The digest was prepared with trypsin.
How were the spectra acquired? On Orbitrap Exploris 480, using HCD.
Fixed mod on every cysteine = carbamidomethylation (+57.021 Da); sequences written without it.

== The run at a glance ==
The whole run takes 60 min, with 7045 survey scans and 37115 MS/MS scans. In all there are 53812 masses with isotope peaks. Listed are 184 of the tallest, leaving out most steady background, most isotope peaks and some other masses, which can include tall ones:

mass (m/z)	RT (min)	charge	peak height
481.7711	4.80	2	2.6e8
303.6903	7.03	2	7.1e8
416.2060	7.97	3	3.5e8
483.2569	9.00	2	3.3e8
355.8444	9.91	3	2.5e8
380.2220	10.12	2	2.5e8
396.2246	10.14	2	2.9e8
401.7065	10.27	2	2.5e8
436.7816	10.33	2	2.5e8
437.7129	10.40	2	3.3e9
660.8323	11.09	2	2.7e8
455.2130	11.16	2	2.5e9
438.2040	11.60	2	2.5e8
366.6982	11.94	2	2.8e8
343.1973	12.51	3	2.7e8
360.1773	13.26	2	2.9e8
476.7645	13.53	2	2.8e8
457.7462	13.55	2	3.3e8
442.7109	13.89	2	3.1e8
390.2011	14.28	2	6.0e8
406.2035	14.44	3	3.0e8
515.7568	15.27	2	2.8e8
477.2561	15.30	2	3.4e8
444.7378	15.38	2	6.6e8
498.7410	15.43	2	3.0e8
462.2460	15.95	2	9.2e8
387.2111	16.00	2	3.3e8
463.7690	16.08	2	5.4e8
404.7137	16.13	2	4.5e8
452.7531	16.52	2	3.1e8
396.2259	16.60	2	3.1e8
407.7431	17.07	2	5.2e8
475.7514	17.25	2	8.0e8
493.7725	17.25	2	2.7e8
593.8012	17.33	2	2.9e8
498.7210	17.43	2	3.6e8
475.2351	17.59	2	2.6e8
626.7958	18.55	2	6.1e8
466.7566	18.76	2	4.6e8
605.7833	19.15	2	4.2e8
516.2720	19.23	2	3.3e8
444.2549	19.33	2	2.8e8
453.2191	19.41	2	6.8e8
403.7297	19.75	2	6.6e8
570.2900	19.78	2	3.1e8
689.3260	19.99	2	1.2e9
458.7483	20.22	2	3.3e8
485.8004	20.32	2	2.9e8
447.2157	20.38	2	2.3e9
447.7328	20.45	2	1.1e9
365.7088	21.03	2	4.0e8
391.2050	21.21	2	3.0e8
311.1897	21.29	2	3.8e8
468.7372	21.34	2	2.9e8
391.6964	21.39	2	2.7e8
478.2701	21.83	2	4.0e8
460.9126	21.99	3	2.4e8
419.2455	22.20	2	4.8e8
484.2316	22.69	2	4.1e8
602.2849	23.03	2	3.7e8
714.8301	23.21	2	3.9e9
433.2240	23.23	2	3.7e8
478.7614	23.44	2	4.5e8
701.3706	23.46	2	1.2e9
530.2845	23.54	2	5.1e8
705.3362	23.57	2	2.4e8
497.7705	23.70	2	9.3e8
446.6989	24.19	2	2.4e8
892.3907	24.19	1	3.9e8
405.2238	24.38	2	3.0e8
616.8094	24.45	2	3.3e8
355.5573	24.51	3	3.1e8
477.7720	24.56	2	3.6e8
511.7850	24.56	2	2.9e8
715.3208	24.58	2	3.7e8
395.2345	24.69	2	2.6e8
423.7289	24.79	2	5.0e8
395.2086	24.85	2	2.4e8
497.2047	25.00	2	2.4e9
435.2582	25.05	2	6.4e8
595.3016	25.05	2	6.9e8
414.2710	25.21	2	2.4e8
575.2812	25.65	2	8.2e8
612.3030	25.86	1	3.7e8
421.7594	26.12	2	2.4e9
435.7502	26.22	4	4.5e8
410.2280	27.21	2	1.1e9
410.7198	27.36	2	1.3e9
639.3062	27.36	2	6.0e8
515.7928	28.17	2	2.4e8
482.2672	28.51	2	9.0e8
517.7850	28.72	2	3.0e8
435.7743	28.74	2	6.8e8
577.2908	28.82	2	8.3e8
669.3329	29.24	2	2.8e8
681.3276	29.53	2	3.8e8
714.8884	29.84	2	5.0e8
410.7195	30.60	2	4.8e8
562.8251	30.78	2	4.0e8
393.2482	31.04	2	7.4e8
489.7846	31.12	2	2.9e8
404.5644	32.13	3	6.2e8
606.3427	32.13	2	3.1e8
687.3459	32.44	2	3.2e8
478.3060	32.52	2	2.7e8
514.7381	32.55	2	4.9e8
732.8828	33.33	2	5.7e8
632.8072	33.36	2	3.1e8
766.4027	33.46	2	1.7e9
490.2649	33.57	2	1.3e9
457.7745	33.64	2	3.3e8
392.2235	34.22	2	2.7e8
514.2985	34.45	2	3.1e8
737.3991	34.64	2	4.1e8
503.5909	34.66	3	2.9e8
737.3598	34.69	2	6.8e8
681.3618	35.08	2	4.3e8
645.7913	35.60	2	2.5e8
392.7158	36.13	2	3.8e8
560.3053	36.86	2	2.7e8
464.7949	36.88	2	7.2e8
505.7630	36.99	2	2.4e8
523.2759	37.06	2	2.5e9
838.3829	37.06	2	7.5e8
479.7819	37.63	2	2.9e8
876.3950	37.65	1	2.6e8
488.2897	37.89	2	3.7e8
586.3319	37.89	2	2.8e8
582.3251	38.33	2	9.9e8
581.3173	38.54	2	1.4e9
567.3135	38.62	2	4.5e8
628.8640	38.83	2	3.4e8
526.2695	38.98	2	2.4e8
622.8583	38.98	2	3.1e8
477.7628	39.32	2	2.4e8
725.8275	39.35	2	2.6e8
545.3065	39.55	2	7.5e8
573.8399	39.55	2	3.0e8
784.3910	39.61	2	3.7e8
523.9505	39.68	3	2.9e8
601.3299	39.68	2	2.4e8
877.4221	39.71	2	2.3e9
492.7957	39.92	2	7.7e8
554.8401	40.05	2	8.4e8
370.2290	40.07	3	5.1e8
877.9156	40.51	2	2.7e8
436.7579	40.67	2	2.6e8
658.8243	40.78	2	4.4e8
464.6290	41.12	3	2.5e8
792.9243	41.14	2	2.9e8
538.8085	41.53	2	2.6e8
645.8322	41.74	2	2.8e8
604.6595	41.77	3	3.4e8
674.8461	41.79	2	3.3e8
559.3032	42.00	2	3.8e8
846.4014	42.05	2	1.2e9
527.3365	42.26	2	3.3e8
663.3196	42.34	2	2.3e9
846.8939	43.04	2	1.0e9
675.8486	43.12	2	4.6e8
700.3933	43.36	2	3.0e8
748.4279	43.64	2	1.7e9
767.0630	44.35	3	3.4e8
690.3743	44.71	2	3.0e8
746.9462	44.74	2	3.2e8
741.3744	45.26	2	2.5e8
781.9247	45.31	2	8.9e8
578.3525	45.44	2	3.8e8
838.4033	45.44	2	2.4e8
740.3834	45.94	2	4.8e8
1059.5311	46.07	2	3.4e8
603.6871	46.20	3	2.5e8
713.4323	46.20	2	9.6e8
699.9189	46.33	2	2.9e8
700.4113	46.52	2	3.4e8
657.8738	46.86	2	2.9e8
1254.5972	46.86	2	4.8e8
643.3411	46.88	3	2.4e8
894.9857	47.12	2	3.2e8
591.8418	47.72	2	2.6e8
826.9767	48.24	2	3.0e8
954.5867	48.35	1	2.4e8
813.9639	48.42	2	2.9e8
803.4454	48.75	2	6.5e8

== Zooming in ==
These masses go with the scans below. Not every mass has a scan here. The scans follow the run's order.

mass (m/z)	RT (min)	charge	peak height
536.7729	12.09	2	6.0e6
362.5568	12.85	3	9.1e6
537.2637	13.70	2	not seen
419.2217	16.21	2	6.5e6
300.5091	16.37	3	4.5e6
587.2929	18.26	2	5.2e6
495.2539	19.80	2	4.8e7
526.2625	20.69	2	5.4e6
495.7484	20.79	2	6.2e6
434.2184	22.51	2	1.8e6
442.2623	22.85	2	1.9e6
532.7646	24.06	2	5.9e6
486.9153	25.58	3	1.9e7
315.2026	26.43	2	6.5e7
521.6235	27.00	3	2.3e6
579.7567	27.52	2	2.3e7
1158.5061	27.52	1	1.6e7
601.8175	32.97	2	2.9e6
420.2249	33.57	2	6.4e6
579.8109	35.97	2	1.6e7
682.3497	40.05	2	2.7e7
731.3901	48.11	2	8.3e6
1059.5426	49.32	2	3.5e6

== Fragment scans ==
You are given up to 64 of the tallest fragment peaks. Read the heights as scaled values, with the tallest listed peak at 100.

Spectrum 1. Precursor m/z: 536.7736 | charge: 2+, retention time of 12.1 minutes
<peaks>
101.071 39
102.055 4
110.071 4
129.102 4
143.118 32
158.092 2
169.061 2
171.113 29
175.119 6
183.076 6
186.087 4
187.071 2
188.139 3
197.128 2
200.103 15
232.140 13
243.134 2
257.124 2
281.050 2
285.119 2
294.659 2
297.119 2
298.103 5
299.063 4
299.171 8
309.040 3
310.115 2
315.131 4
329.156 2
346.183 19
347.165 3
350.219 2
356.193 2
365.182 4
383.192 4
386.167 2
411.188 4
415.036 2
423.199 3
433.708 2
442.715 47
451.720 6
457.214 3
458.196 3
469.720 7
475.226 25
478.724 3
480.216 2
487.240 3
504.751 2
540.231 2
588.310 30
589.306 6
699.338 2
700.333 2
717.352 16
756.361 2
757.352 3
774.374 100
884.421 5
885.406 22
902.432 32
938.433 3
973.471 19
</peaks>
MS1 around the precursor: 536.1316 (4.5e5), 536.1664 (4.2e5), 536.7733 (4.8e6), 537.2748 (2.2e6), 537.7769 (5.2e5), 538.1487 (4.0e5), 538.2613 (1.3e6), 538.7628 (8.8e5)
Peak annotations: y1 at 175.119 | y2 at 232.140 | y3 at 346.183 | y4 at 475.226 | y5 at 588.310 | y5(2+) at 294.659 | y6 at 717.352 | y7 at 774.374 | y8 at 902.432 | y8(2+) at 451.720 | y9 at 973.471 | y9(2+) at 487.240 | b2 at 171.113 | b3 at 299.171 | b4 at 356.193 | y1-NH3 at 158.092 | y3-NH3 at 329.156 | y4-H2O at 457.214 | y4-NH3 at 458.196 | y6-H2O at 699.338 | y6-NH3 at 700.333 | y7-H2O at 756.361 | y7-NH3 at 757.352 | y8-H2O at 884.421 | y8-NH3 at 885.406 | y8-H2O(2+) at 442.715 | y9-NH3(2+) at 478.724 | a2 at 143.118 | internal-GE-H2O at 169.061 | internal-QG at 186.087 | internal-GE at 187.071 | internal-AQ at 200.103 | internal-EL at 243.134 | internal-AQG at 257.124 | internal-QGE-H2O at 297.119 | internal-QGE at 315.131 | internal-AQGE at 386.167 | imm. Q at 101.071 | imm. E at 102.055
Possible sequences: {"VAQGELENGR": "99%"}

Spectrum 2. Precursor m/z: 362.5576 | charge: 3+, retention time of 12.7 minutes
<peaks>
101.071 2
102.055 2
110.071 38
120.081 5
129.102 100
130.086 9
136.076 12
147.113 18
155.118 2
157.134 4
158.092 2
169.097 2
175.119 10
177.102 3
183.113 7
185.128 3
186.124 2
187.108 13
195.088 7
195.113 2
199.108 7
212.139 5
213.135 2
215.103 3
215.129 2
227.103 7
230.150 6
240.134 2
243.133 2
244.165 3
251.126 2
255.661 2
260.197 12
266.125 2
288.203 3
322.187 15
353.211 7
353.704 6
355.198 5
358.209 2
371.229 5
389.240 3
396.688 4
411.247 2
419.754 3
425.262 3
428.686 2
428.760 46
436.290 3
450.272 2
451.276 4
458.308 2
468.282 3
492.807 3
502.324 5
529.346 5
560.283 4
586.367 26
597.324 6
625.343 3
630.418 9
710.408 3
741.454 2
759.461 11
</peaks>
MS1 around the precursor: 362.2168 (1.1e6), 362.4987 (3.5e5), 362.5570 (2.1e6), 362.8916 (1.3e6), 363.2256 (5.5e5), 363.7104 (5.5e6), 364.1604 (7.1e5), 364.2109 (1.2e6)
Peak annotations: y1 at 147.113 | y2 at 260.197 | y3 at 389.240 | y4 at 502.324 | y5 at 630.418 | y6 at 759.461 | y7(2+) at 428.760 | y8(2+) at 492.807 | b2 at 230.150 | y1-H2O at 129.102 | y1-NH3 at 130.086 | y3-H2O at 371.229 | y6-H2O at 741.454 | y7-H2O(2+) at 419.754 | b2-H2O at 212.139 | internal-KPE at 355.198 | internal-PEKL at 468.282 | internal-PEKLE at 597.324 | internal-PEKLEL at 710.408 | imm. E at 102.055
Possible sequences: {"TKPEKLELK": "99%"}

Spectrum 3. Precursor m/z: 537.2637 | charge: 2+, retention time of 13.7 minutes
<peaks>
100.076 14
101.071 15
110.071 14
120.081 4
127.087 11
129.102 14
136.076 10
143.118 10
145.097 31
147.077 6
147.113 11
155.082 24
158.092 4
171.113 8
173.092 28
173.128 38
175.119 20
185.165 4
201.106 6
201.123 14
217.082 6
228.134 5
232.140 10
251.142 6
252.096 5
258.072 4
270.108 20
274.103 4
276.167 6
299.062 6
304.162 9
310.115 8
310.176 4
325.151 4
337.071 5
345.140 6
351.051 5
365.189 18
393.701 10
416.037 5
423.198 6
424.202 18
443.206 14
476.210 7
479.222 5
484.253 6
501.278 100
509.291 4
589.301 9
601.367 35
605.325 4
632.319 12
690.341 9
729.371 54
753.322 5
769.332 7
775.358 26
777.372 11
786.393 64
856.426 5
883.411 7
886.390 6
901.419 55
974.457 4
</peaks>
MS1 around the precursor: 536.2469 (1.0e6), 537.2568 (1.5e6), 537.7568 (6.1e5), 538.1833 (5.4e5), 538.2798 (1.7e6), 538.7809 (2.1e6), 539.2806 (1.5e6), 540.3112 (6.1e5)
Relative to scan 1, this peptide measures about 0.98 Da heavier. Shared peaks include scan 1's b2, y1 and y2. Moved by the same mass: scan 1's y4 to 476.210, y7 to 775.358, y9 to 974.457.
Peak annotations: y1 at 175.119 | y2 at 232.140 | y4 at 476.210 | y7 at 775.358 | y9 at 974.457 | b2 at 171.113 | y1-NH3 at 158.092 | y8-NH3 at 886.390 | y8-H2O(2+) at 443.206 | y9-NH3(2+) at 479.222 | a2 at 143.118 | imm. Q at 101.071
Possible sequences: {"VAQGELEN(deam)GR": "85%"}

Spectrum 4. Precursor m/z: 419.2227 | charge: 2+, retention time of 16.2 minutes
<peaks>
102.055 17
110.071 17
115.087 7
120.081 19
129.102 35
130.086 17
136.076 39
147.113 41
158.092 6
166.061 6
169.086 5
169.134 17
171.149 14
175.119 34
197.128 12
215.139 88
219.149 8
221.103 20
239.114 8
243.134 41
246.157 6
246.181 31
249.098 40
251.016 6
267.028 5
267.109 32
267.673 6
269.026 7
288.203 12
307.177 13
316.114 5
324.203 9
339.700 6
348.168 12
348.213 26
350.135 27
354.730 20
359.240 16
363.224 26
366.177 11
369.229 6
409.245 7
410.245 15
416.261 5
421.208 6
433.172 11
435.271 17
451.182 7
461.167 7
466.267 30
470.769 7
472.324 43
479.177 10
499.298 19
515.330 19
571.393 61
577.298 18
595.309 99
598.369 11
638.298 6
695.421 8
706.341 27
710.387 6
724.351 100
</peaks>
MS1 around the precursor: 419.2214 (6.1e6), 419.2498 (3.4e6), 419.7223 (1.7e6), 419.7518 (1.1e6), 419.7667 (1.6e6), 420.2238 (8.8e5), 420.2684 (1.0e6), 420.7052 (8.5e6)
Peak annotations: y1 at 147.113 | y2 at 246.181 | y3 at 409.245 | y4 at 466.267 | y5 at 595.309 | y6 at 724.351 | b2 at 243.134 | y1-H2O at 129.102 | y1-NH3 at 130.086 | y5-H2O at 577.298 | y6-H2O at 706.341 | a2 at 215.139 | internal-EEG at 316.114 | internal-EGY at 350.135 | internal-EEGY at 479.177 | imm. E at 102.055 | imm. Y at 136.076
Possible sequences: {"LEEGYVK": "99%"}
Likely co-fragmented peptide: EHVLLAR (2+), giving y1 at 175.119 | y2 at 246.157 | b2 at 267.109 | y3 at 359.240 | b3 at 366.177 | y4 at 472.324 | y5 at 571.393

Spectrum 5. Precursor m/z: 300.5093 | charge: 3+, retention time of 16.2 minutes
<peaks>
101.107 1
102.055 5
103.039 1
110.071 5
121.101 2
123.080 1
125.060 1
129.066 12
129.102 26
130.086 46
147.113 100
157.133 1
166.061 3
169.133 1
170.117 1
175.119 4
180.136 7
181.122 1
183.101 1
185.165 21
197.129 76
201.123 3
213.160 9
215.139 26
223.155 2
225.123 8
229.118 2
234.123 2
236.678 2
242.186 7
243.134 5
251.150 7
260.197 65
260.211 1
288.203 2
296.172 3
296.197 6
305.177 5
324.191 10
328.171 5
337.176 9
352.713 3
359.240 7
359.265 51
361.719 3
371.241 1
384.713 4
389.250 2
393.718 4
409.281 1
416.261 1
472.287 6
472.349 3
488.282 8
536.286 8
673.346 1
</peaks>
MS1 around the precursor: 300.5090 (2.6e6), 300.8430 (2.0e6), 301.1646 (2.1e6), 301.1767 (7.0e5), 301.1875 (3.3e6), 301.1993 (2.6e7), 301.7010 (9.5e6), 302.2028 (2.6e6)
Peak annotations: y1 at 175.119 | y2 at 288.203 | y4 at 536.286 | y5 at 673.346 | y5(2+) at 337.176 | y6(2+) at 393.718 | y3-CH4SO at 371.241 | y4-CH4SO at 472.287 | y5-CH4SO(2+) at 305.177 | y5-H2O(2+) at 328.171 | y6-CH4SO(2+) at 361.719 | y6-H2O(2+) at 384.713 | imm. H at 110.071
Possible sequences: {"LLHTM(ox)LR": "90%"}

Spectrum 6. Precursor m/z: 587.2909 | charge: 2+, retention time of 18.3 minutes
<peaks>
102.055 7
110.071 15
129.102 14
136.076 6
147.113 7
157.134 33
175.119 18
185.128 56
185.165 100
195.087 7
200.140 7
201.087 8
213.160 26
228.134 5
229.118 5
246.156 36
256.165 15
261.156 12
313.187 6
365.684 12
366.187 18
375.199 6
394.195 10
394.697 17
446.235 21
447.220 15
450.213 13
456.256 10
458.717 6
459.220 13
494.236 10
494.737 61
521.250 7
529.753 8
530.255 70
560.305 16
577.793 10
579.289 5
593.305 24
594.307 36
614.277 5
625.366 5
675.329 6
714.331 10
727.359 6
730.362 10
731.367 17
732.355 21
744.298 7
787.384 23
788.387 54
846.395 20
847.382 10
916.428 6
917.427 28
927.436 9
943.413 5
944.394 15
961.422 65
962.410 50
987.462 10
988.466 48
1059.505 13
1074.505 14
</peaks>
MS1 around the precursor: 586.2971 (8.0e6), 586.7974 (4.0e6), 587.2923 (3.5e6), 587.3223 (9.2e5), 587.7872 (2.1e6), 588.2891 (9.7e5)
Peak annotations: y1 at 147.113 | y2 at 261.156 | y4 at 447.220 | y5 at 560.305 | y6 at 675.329 | y7 at 732.355 | y8 at 846.395 | y9 at 961.422 | y10 at 1074.505 | b2 at 213.160 | b6 at 614.277 | b7 at 727.359 | y1-H2O at 129.102 | y9-H2O at 943.413 | y9-NH3 at 944.394 | a2 at 185.165 | imm. E at 102.055
Possible sequences: {"VLN(deam)NGDLGENK": "50%", "VLNN(deam)GDLGENK": "50%"}

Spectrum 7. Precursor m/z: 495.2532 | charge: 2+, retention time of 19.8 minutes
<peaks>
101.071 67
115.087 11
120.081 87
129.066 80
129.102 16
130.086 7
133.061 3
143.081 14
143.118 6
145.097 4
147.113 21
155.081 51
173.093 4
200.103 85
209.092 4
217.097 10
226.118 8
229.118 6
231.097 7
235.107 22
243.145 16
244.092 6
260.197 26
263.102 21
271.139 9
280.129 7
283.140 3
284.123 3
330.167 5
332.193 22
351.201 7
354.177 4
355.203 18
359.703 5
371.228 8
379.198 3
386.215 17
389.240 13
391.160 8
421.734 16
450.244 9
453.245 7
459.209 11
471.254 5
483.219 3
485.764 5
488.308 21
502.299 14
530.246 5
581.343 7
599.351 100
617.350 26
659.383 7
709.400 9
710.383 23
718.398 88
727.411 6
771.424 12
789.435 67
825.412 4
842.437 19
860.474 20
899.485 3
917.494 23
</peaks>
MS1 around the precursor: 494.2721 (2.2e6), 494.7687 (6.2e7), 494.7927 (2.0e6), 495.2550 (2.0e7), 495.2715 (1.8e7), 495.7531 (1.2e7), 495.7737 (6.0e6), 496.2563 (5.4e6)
Peak annotations: y1 at 147.113 | y3 at 332.193 | y5 at 502.299 | y6 at 599.351 | y7 at 727.411 | y8 at 842.437 | b2 at 263.102 | b3 at 391.160 | y1-H2O at 129.102 | y1-NH3 at 130.086 | y7-NH3 at 710.383 | y8-NH3 at 825.412 | a2 at 235.107 | internal-QPG at 283.140 | internal-PGIGQ at 453.245 | imm. Q at 101.071 | imm. F at 120.081
Possible sequences: {"FDQPGIGQK": "90%"}

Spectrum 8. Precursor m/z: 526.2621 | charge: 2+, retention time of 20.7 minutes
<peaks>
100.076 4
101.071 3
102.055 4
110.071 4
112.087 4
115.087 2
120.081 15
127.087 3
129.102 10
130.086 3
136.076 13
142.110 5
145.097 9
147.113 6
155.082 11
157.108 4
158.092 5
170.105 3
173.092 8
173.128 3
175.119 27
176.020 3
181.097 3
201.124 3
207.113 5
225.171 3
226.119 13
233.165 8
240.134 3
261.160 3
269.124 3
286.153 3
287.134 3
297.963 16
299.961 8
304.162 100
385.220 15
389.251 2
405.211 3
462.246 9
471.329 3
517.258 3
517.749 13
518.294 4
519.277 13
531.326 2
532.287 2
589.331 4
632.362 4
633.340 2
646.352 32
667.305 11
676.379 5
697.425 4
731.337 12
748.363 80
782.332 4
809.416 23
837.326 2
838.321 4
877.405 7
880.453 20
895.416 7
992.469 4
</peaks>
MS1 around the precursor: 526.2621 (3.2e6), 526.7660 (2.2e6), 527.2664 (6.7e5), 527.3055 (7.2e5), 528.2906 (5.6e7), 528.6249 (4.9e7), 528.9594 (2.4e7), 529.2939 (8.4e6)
Peak annotations: y1 at 175.119 | y2 at 304.162 | y5 at 667.305 | y6 at 782.332 | y7 at 895.416 | b3 at 385.220 | b4 at 532.287 | b5 at 633.340 | b6 at 748.363 | b7 at 877.405 | y1-H2O at 157.108 | y1-NH3 at 158.092 | y2-H2O at 286.153 | y2-NH3 at 287.134 | b6-NH3 at 731.337 | precursor-H2O(2+) at 517.258 | precursor-NH3(2+) at 517.749 | imm. E at 102.055 | imm. R-NH3 at 112.087 | imm. F at 120.081
Possible sequences: {"RIDFTDER": "99%"}

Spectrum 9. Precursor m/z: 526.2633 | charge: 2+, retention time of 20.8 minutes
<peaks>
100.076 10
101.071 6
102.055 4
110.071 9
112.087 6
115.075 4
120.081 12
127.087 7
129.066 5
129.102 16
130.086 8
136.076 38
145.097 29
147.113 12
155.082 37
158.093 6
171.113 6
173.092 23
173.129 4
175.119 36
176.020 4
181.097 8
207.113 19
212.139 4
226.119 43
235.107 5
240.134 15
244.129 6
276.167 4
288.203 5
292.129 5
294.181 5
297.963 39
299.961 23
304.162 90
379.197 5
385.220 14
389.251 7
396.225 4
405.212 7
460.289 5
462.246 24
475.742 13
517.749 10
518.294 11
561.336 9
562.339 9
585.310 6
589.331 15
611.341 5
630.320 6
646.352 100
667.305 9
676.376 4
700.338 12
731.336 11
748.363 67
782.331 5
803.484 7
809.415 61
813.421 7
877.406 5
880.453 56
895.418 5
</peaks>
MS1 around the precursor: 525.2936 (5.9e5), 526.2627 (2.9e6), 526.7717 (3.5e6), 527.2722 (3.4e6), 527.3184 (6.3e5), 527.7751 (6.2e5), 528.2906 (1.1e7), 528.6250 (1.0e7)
Same precursor as scan 8 and at about the same time. Recurring here: that scan's b3, b6, b7, y1, y2, y5, y6 and y7.
Peak annotations: y1 at 175.119 | y2 at 304.162 | y5 at 667.305 | y6 at 782.331 | y7 at 895.418 | b3 at 385.220 | b6 at 748.363 | b7 at 877.406 | y1-NH3 at 158.093 | b6-NH3 at 731.336 | precursor-NH3(2+) at 517.749 | imm. E at 102.055 | imm. R-NH3 at 112.087 | imm. F at 120.081
Possible sequences: {"RIDFTDER": "99%"}

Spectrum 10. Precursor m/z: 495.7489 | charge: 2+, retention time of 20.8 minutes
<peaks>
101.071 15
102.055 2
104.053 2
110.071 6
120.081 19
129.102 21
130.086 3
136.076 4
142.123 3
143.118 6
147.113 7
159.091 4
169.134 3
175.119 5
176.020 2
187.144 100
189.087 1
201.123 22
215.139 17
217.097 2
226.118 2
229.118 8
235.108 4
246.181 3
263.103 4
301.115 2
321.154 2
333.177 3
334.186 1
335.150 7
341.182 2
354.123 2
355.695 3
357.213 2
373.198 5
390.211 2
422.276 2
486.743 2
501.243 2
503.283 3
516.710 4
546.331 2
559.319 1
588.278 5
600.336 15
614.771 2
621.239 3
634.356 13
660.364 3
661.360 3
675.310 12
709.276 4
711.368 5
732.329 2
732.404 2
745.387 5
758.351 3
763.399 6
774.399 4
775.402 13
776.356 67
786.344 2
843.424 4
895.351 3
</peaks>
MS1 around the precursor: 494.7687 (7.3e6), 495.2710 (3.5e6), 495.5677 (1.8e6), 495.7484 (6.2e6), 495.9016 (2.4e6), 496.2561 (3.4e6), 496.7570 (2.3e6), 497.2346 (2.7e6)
Relative to scan 7, the neutral mass is about 0.99 Da heavier. Shared peaks include that scan's b2 and y1. Moved by the same mass: that scan's y3 to 333.177, y5 to 503.283, y6 to 600.336, y8 to 843.424.
Peak annotations: y1 at 147.113 | y3 at 333.177 | y5 at 503.283 | y6 at 600.336 | y8 at 843.424 | b2 at 263.103 | y1-H2O at 129.102 | y1-NH3 at 130.086 | y7-NH3 at 711.368 | a2 at 235.108 | precursor-H2O(2+) at 486.743 | imm. Q at 101.071 | imm. F at 120.081
Possible sequences: {"FDQPGIGQ(deam)K": "90%"}

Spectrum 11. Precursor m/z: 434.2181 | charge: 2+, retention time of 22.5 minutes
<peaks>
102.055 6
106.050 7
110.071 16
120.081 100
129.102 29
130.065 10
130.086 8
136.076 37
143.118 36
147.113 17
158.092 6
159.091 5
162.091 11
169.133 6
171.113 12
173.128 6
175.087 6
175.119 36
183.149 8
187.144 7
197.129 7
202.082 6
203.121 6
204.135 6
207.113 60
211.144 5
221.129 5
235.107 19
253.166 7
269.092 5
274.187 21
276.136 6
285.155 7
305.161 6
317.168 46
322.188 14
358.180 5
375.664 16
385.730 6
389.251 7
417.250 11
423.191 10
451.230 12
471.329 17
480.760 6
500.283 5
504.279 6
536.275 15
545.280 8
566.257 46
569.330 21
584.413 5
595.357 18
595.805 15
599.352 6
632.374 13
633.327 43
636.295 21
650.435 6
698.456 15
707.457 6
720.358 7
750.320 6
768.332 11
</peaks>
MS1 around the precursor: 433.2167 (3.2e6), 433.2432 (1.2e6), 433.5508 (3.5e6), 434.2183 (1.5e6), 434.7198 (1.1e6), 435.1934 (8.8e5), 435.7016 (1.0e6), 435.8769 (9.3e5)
Peak annotations: y1 at 147.113 | y3 at 423.191 | y4 at 536.275 | y5 at 633.327 | y5(2+) at 317.168 | y6 at 720.358 | b2 at 235.107 | y1-H2O at 129.102 | y1-NH3 at 130.086 | y5-CH4SO at 569.330 | a2 at 207.113 | internal-PLM(ox) at 358.180 | imm. E at 102.055 | imm. F at 120.081
Possible sequences: {"FSPLM(ox)EK": "85%"}

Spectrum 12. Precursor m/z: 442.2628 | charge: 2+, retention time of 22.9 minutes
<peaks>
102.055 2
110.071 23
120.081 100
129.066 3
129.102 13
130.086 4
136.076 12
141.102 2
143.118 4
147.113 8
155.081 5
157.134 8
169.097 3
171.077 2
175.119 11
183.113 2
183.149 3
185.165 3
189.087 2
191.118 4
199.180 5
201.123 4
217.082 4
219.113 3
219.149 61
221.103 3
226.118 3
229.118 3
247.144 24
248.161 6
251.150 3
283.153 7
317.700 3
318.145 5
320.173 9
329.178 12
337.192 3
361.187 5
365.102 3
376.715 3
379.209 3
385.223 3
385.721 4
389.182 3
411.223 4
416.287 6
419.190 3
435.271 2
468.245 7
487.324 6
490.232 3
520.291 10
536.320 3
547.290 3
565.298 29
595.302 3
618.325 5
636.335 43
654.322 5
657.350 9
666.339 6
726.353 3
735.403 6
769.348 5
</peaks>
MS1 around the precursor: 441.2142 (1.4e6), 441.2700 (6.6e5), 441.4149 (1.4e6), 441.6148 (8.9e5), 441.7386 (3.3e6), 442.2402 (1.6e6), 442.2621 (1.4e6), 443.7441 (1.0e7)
Against scan 5, this peptide measures about 16.00 Da lighter. Shared peaks include scan 5's y1. Shifted by that mass, divided by the ion's charge: that scan's y4 to 520.291, y5 to 657.350, y5(2+) to 329.178, y6(2+) to 385.721.
Peak annotations: y1 at 175.119 | y4 at 520.291 | y5 at 657.350 | y5(2+) at 329.178 | y6(2+) at 385.721 | y5-H2O(2+) at 320.173 | y6-H2O(2+) at 376.715 | a2 at 199.180 | imm. H at 110.071
Possible sequences: {"LLHTMLR": "95%"}

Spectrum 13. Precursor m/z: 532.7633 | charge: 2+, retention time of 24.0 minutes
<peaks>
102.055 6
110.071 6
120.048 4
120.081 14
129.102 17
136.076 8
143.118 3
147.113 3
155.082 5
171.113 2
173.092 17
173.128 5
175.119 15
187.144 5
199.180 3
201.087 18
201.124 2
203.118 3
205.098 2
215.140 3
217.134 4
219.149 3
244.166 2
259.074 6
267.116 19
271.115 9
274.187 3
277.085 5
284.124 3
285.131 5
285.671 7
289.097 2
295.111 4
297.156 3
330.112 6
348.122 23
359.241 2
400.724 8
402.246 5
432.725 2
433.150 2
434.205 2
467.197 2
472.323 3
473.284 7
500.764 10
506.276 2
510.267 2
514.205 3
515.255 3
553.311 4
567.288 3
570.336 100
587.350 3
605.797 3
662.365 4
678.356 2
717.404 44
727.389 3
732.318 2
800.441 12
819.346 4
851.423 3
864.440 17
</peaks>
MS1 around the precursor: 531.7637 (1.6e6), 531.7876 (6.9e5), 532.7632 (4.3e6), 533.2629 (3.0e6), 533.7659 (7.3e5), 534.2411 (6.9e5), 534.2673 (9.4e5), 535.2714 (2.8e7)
Peak annotations: y1 at 175.119 | y2 at 274.187 | y3 at 402.246 | y4 at 473.284 | y5 at 570.336 | y5(2+) at 285.671 | y6 at 717.404 | y7 at 864.440 | y7(2+) at 432.725 | b2 at 201.087 | b3 at 348.122 | y5-NH3 at 553.311 | y7-CH4SO at 800.441 | y7-CH4SO(2+) at 400.724 | b3-CH4SO at 284.124 | b3-H2O at 330.112 | a2 at 173.092 | precursor-CH4SO(2+) at 500.764 | internal-EM(ox)-H2O at 259.074 | internal-M(ox)F-CO at 267.116 | internal-EM(ox) at 277.085 | internal-M(ox)F at 295.111 | internal-PAQ at 297.156 | imm. E at 102.055 | imm. F at 120.081
Possible sequences: {"AEM(ox)FPAQVR": "99%"}

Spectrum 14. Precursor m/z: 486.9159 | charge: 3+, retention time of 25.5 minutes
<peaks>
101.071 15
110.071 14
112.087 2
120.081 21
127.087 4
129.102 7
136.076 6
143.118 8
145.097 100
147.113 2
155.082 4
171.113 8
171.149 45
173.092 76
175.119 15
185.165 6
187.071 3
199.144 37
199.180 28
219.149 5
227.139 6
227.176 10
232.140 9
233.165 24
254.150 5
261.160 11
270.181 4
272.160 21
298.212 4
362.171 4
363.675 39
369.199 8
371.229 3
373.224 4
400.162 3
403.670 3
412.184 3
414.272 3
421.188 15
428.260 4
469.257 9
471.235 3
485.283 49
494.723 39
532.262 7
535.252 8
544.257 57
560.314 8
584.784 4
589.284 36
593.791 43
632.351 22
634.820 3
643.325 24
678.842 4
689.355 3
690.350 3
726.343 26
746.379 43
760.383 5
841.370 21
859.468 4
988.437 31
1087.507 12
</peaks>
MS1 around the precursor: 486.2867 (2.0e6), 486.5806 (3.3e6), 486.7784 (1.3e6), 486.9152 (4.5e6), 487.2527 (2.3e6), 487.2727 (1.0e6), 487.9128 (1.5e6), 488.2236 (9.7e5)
Peak annotations: y1 at 175.119 | y2 at 232.140 | y3 at 369.199 | y4 at 532.262 | y5 at 589.284 | y6 at 726.343 | y6(2+) at 363.675 | y7 at 841.370 | y7(2+) at 421.188 | y8 at 988.437 | y8(2+) at 494.723 | y9 at 1087.507 | y9(2+) at 544.257 | y10(2+) at 593.791 | y11(2+) at 643.325 | y12(2+) at 678.842 | b2 at 173.092 | b3 at 272.160 | b4 at 371.229 | y7-H2O(2+) at 412.184 | y9-H2O(2+) at 535.252 | y10-H2O(2+) at 584.784 | b2-H2O at 155.082 | b3-H2O at 254.150 | a2 at 145.097 | internal-AV-CO at 143.118 | internal-AV at 171.113 | internal-VV-CO at 171.149 | internal-VV at 199.144 | internal-AVV at 270.181 | internal-VVV at 298.212 | internal-VFD at 362.171 | internal-FDH at 400.162 | imm. H at 110.071 | imm. R-NH3 at 112.087 | imm. F at 120.081 | imm. Y at 136.076
Possible sequences: {"TAVVVFDHGYHGR isolated at M+1": "99%"}

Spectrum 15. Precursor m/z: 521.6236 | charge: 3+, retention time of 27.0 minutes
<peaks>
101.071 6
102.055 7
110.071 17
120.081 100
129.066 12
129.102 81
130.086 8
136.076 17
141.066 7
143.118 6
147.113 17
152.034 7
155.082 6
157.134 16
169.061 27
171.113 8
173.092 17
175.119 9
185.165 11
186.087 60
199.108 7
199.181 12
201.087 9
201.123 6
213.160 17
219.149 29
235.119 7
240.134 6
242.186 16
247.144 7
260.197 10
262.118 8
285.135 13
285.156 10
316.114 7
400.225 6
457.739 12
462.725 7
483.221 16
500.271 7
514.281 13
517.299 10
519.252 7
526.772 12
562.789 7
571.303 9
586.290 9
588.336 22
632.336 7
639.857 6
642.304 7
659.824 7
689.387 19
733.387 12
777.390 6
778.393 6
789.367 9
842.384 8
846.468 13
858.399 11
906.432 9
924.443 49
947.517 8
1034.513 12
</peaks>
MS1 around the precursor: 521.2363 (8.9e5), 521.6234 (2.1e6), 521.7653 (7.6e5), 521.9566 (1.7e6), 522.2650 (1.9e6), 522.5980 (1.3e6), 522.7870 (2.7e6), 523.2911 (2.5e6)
Peak annotations: y4 at 483.221 | y9 at 924.443 | y9(2+) at 462.725 | y10(2+) at 526.772 | y12(2+) at 639.857 | y13(2+) at 689.387 | b2 at 186.087 | b3 at 285.156 | y9-H2O at 906.432 | b2-NH3 at 169.061 | imm. Q at 101.071 | imm. E at 102.055 | imm. H at 110.071
Possible sequences: {"GQVIIKPGSVTPHTE": "80%"}

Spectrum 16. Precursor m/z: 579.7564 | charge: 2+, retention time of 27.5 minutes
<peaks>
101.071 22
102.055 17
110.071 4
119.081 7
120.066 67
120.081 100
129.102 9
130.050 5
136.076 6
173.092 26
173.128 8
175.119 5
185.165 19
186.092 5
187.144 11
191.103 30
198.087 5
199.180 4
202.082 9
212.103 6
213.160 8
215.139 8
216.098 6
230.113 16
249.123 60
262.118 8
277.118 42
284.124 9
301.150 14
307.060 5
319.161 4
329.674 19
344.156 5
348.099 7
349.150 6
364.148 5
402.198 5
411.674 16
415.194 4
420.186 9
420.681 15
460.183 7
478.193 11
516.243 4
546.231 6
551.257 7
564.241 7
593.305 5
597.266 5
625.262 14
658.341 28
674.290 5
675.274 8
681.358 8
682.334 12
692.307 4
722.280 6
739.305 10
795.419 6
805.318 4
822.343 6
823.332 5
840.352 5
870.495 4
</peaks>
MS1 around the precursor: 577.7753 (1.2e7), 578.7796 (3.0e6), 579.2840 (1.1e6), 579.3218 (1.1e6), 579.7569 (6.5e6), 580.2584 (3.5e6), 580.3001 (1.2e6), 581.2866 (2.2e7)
Peak annotations: y1 at 120.066 | y2 at 191.103 | y3 at 319.161 | b2 at 277.118 | b3 at 364.148 | b4 at 478.193 | b5 at 625.262 | b6 at 739.305 | b7 at 840.352 | y1-H2O at 102.055 | y2-H2O at 173.092 | y3-H2O at 301.150 | y4-H2O at 402.198 | y5-H2O at 516.243 | b4-H2O at 460.183 | b6-NH3 at 722.280 | b7-H2O at 822.343 | b7-NH3 at 823.332 | a2 at 249.123 | a5 at 597.266 | internal-NT-H2O at 198.087 | internal-SN at 202.082 | internal-TQ-H2O at 212.103 | internal-NT at 216.098 | internal-TQ at 230.113 | internal-NF at 262.118 | internal-NTQ at 344.156 | internal-SNF at 349.150 | internal-NTQA at 415.194 | imm. Q at 101.071 | imm. F at 120.081
Possible sequences: {"FESNFNTQAT": "99%"}

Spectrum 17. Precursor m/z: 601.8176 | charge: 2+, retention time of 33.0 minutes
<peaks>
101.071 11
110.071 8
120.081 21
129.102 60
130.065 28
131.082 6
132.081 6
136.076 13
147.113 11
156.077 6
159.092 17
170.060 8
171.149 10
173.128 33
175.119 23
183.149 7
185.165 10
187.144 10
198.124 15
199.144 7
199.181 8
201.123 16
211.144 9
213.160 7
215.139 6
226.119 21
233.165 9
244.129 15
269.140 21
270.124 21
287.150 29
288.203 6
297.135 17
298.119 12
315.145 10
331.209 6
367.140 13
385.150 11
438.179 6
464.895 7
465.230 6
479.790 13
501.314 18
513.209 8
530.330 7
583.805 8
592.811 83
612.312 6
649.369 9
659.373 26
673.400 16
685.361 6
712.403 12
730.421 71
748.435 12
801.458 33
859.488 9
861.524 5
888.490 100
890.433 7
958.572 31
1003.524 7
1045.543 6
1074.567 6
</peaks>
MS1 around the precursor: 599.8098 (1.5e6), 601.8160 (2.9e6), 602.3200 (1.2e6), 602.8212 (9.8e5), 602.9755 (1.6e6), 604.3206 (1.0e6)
Peak annotations: y1 at 175.119 | y3 at 331.209 | y5 at 501.314 | y7 at 673.400 | y8 at 730.421 | y9 at 801.458 | y10 at 888.490 | y11 at 1074.567 | b2 at 315.145 | b2-H2O at 297.135 | b2-NH3 at 298.119 | b3-NH3 at 385.150 | b5-NH3 at 513.209 | a1 at 101.071 | a2 at 287.150 | precursor-H2O(2+) at 592.811 | imm. W at 159.092
Possible sequences: {"QWSAGATGLGVR": "99%"}

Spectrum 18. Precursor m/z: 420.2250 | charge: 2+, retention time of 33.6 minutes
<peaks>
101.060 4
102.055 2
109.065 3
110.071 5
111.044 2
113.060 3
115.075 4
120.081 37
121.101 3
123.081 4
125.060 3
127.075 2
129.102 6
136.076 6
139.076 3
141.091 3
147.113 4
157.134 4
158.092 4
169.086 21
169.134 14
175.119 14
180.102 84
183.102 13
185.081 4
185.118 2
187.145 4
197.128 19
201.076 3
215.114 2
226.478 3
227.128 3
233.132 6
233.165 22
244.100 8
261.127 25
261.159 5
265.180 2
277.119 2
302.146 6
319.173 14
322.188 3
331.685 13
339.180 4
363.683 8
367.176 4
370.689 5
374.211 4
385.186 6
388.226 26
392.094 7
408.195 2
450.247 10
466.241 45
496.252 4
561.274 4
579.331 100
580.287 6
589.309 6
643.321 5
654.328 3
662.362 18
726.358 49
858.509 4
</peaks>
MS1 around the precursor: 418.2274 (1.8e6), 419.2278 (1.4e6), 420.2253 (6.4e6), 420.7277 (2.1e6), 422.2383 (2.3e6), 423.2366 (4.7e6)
Peak annotations: y1 at 175.119 | y3 at 319.173 | y4 at 466.241 | y6 at 726.358 | y6(2+) at 363.683 | b2 at 261.127 | b3 at 374.211 | y1-NH3 at 158.092 | y2-NH3 at 215.114 | y3-NH3 at 302.146 | y6-CH4SO at 662.362 | y6-CH4SO(2+) at 331.685 | b2-CH4SO at 197.128 | a2 at 233.132 | precursor-CH4SO(2+) at 388.226 | internal-LF-CO at 233.165 | internal-LF at 261.159 | internal-M(ox)LF at 408.195 | imm. F at 120.081
Possible sequences: {"LM(ox)LFSGR": "99%"}

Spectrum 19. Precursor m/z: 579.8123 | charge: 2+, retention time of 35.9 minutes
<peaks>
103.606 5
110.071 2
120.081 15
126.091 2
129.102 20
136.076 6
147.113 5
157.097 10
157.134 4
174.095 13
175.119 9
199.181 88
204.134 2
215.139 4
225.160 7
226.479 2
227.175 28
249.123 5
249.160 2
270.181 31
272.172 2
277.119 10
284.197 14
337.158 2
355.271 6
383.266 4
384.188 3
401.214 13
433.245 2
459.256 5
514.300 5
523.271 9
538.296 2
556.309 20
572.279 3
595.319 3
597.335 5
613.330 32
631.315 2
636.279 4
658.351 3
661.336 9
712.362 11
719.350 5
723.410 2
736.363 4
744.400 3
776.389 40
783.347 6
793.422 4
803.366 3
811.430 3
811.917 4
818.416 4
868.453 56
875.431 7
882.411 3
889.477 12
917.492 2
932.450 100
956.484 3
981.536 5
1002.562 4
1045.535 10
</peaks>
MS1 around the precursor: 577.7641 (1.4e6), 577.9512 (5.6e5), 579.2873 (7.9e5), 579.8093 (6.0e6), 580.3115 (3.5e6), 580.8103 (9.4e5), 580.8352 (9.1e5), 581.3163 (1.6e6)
Peak annotations: y1 at 175.119 | y3 at 401.214 | y4 at 514.300 | y5 at 661.336 | y7 at 875.431 | y8 at 932.450 | y9 at 1045.535 | y9(2+) at 523.271 | b2 at 227.175 | b3 at 284.197 | b4 at 383.266 | y3-NH3 at 384.188 | y5-CH4SO at 597.335 | y6-CH4SO at 712.362 | y7-CH4SO at 811.430 | y8-CH4SO at 868.453 | y9-CH4SO at 981.536 | a2 at 199.181 | a4 at 355.271 | internal-GV-CO at 129.102 | internal-GV at 157.097 | internal-IGV at 270.181
Possible sequences: {"IIGVDM(ox)LPER": "99%"}

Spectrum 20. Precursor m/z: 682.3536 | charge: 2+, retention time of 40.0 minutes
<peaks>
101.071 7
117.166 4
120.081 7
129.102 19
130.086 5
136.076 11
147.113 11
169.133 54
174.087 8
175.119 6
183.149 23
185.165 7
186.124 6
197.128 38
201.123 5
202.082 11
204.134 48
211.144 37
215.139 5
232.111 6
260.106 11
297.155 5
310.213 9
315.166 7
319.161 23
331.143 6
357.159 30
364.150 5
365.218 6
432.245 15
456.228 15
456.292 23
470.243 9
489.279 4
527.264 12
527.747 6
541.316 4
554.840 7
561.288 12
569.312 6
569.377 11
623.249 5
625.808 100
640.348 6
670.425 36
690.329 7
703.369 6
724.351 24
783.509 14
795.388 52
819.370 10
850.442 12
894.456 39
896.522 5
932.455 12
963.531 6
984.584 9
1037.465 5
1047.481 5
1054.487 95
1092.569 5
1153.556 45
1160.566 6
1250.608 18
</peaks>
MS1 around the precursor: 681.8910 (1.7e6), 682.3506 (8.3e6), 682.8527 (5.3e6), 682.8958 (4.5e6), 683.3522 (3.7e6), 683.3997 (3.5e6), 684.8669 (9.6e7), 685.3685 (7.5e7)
Peak annotations: y1 at 147.113 | y2 at 204.134 | y3 at 319.161 | y4 at 432.245 | y5 at 561.288 | y6 at 724.351 | y7 at 795.388 | y8 at 894.456 | y9 at 1054.487 | y9(2+) at 527.747 | y10 at 1153.556 | y11 at 1250.608 | y11(2+) at 625.808 | b2 at 211.144 | b3 at 310.213 | b4 at 470.243 | b5 at 569.312 | b6 at 640.348 | b8 at 932.455 | b10 at 1160.566 | y1-H2O at 129.102 | y1-NH3 at 130.086 | y2-H2O at 186.124 | y9-NH3 at 1037.465 | a2 at 183.149 | a5 at 541.316 | internal-PV-CO at 169.133 | internal-PV at 197.128 | internal-VC-CO at 232.111 | internal-VC at 260.106 | internal-CVA at 331.143 | internal-PVC at 357.159 | internal-AYE at 364.150 | internal-PVCV at 456.228 | internal-PVCVA at 527.264 | internal-PVCVAY at 690.329 | imm. Y at 136.076
Possible sequences: {"IPVCVAYEIDGK": "90%"}

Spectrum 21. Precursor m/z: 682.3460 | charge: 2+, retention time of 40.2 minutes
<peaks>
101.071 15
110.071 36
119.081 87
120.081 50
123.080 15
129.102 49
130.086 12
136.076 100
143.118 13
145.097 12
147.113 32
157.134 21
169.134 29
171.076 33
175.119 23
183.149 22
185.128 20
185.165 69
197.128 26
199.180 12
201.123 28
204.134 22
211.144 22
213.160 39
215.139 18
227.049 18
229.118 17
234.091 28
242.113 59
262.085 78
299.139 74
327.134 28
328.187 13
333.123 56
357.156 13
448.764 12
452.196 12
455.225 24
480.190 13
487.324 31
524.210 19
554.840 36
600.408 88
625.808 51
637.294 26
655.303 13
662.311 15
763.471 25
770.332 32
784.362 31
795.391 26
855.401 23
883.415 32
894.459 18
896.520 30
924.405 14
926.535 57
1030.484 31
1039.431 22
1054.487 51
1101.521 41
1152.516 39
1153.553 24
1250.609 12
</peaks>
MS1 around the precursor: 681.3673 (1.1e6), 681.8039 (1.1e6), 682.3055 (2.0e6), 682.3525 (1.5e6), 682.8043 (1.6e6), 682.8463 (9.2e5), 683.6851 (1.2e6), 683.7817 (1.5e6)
Same precursor as scan 20 and at about the same time. Recurring here: that scan's y1, y2, y7, y8, y9, y10, y11 and y11(2+).
Peak annotations: y1 at 147.113 | y2 at 204.134 | y7 at 795.391 | y8 at 894.459 | y9 at 1054.487 | y10 at 1153.553 | y11 at 1250.609 | y11(2+) at 625.808 | b2 at 211.144 | y1-H2O at 129.102 | y1-NH3 at 130.086 | a2 at 183.149 | imm. Y at 136.076
Possible sequences: {"IPVCVAYEIDGK": "90%"}

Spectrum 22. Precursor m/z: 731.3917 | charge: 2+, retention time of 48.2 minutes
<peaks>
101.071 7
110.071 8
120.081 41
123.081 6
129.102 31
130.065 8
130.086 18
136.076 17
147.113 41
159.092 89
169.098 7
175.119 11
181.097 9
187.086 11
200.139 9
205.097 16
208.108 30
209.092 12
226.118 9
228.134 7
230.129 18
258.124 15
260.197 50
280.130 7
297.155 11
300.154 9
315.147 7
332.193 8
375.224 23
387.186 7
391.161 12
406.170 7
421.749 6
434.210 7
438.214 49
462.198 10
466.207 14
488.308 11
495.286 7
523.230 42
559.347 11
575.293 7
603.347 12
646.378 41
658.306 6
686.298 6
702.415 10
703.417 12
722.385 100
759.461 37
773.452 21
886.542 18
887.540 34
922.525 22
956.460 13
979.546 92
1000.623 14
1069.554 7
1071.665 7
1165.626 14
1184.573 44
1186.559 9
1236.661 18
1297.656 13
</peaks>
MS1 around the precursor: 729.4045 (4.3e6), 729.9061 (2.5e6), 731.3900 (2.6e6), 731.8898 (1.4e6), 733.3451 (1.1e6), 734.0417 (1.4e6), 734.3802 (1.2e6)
Peak annotations: y1 at 147.113 | y2 at 260.197 | y3 at 375.224 | y4 at 488.308 | y5 at 559.347 | y6 at 646.378 | y7 at 759.461 | y8 at 922.525 | y9 at 979.546 | y10 at 1165.626 | y11 at 1236.661 | b2 at 226.118 | b3 at 297.155 | y1-H2O at 129.102 | y1-NH3 at 130.086 | b2-H2O at 208.108 | b2-NH3 at 209.092 | b3-NH3 at 280.130 | b4-NH3 at 466.207 | b5-NH3 at 523.230 | b6-NH3 at 686.298 | b9-H2O at 956.460 | b10-H2O at 1069.554 | b11-H2O at 1184.573 | b12-H2O at 1297.656 | a1 at 101.071 | precursor-H2O(2+) at 722.385 | internal-PA at 169.098 | internal-AW-CO at 230.129 | internal-AW at 258.124 | internal-ALD at 300.154 | internal-AWG at 315.147 | internal-SALD at 387.186 | imm. Y at 136.076 | imm. W at 159.092
Possible sequences: {"QPAWGYISALDLK": "99%"}

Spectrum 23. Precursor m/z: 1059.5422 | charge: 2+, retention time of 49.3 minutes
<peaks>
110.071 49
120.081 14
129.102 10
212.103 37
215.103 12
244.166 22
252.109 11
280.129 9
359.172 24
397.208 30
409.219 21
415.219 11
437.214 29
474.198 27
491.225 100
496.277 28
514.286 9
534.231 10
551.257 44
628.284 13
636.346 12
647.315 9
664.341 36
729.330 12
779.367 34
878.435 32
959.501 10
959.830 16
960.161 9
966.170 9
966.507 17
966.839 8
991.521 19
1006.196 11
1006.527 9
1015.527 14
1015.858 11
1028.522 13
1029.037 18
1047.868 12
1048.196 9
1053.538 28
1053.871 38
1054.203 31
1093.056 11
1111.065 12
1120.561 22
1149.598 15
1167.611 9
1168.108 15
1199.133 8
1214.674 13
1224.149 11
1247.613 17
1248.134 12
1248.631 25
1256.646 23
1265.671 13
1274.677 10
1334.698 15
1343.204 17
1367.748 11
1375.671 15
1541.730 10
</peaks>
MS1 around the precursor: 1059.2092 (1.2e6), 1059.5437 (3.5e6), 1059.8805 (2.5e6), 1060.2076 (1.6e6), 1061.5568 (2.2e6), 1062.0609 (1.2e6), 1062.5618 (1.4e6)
Peak annotations: y2 at 244.166 | y11 at 1247.613 | y13 at 1375.671 | b2 at 215.103 | b4 at 415.219 | b5 at 514.286 | y1-H2O at 129.102 | b4-H2O at 397.208 | b5-H2O at 496.277
Possible sequences: {"DVVTVVEGAGANLDCIM(ox)LPK isolated at M+1": "80%"}

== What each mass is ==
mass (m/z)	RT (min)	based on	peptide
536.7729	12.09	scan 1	VAQGELENGR
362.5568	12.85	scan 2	TKPEKLELK
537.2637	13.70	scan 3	VAQGELEN(deam)GR
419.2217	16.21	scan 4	LEEGYVK
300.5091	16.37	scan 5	LLHTM(ox)LR
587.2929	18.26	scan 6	VLN(deam)NGDLGENK (site uncertain)
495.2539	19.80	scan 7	FDQPGIGQK
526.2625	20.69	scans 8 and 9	RIDFTDER
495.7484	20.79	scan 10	FDQPGIGQ(deam)K
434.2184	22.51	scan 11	FSPLM(ox)EK
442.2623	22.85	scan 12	LLHTMLR
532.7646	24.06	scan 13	AEM(ox)FPAQVR
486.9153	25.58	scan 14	TAVVVFDHGYHGR isolated at M+1
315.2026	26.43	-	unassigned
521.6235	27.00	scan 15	GQVIIKPGSVTPHTE (uncertain)
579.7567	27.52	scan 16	FESNFNTQAT
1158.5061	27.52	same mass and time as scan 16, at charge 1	FESNFNTQAT
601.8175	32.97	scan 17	QWSAGATGLGVR
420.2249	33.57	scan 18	LM(ox)LFSGR
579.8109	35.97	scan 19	IIGVDM(ox)LPER
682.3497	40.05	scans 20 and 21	IPVCVAYEIDGK
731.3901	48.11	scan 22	QPAWGYISALDLK
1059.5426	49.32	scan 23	DVVTVVEGAGANLDCIM(ox)LPK isolated at M+1 (uncertain)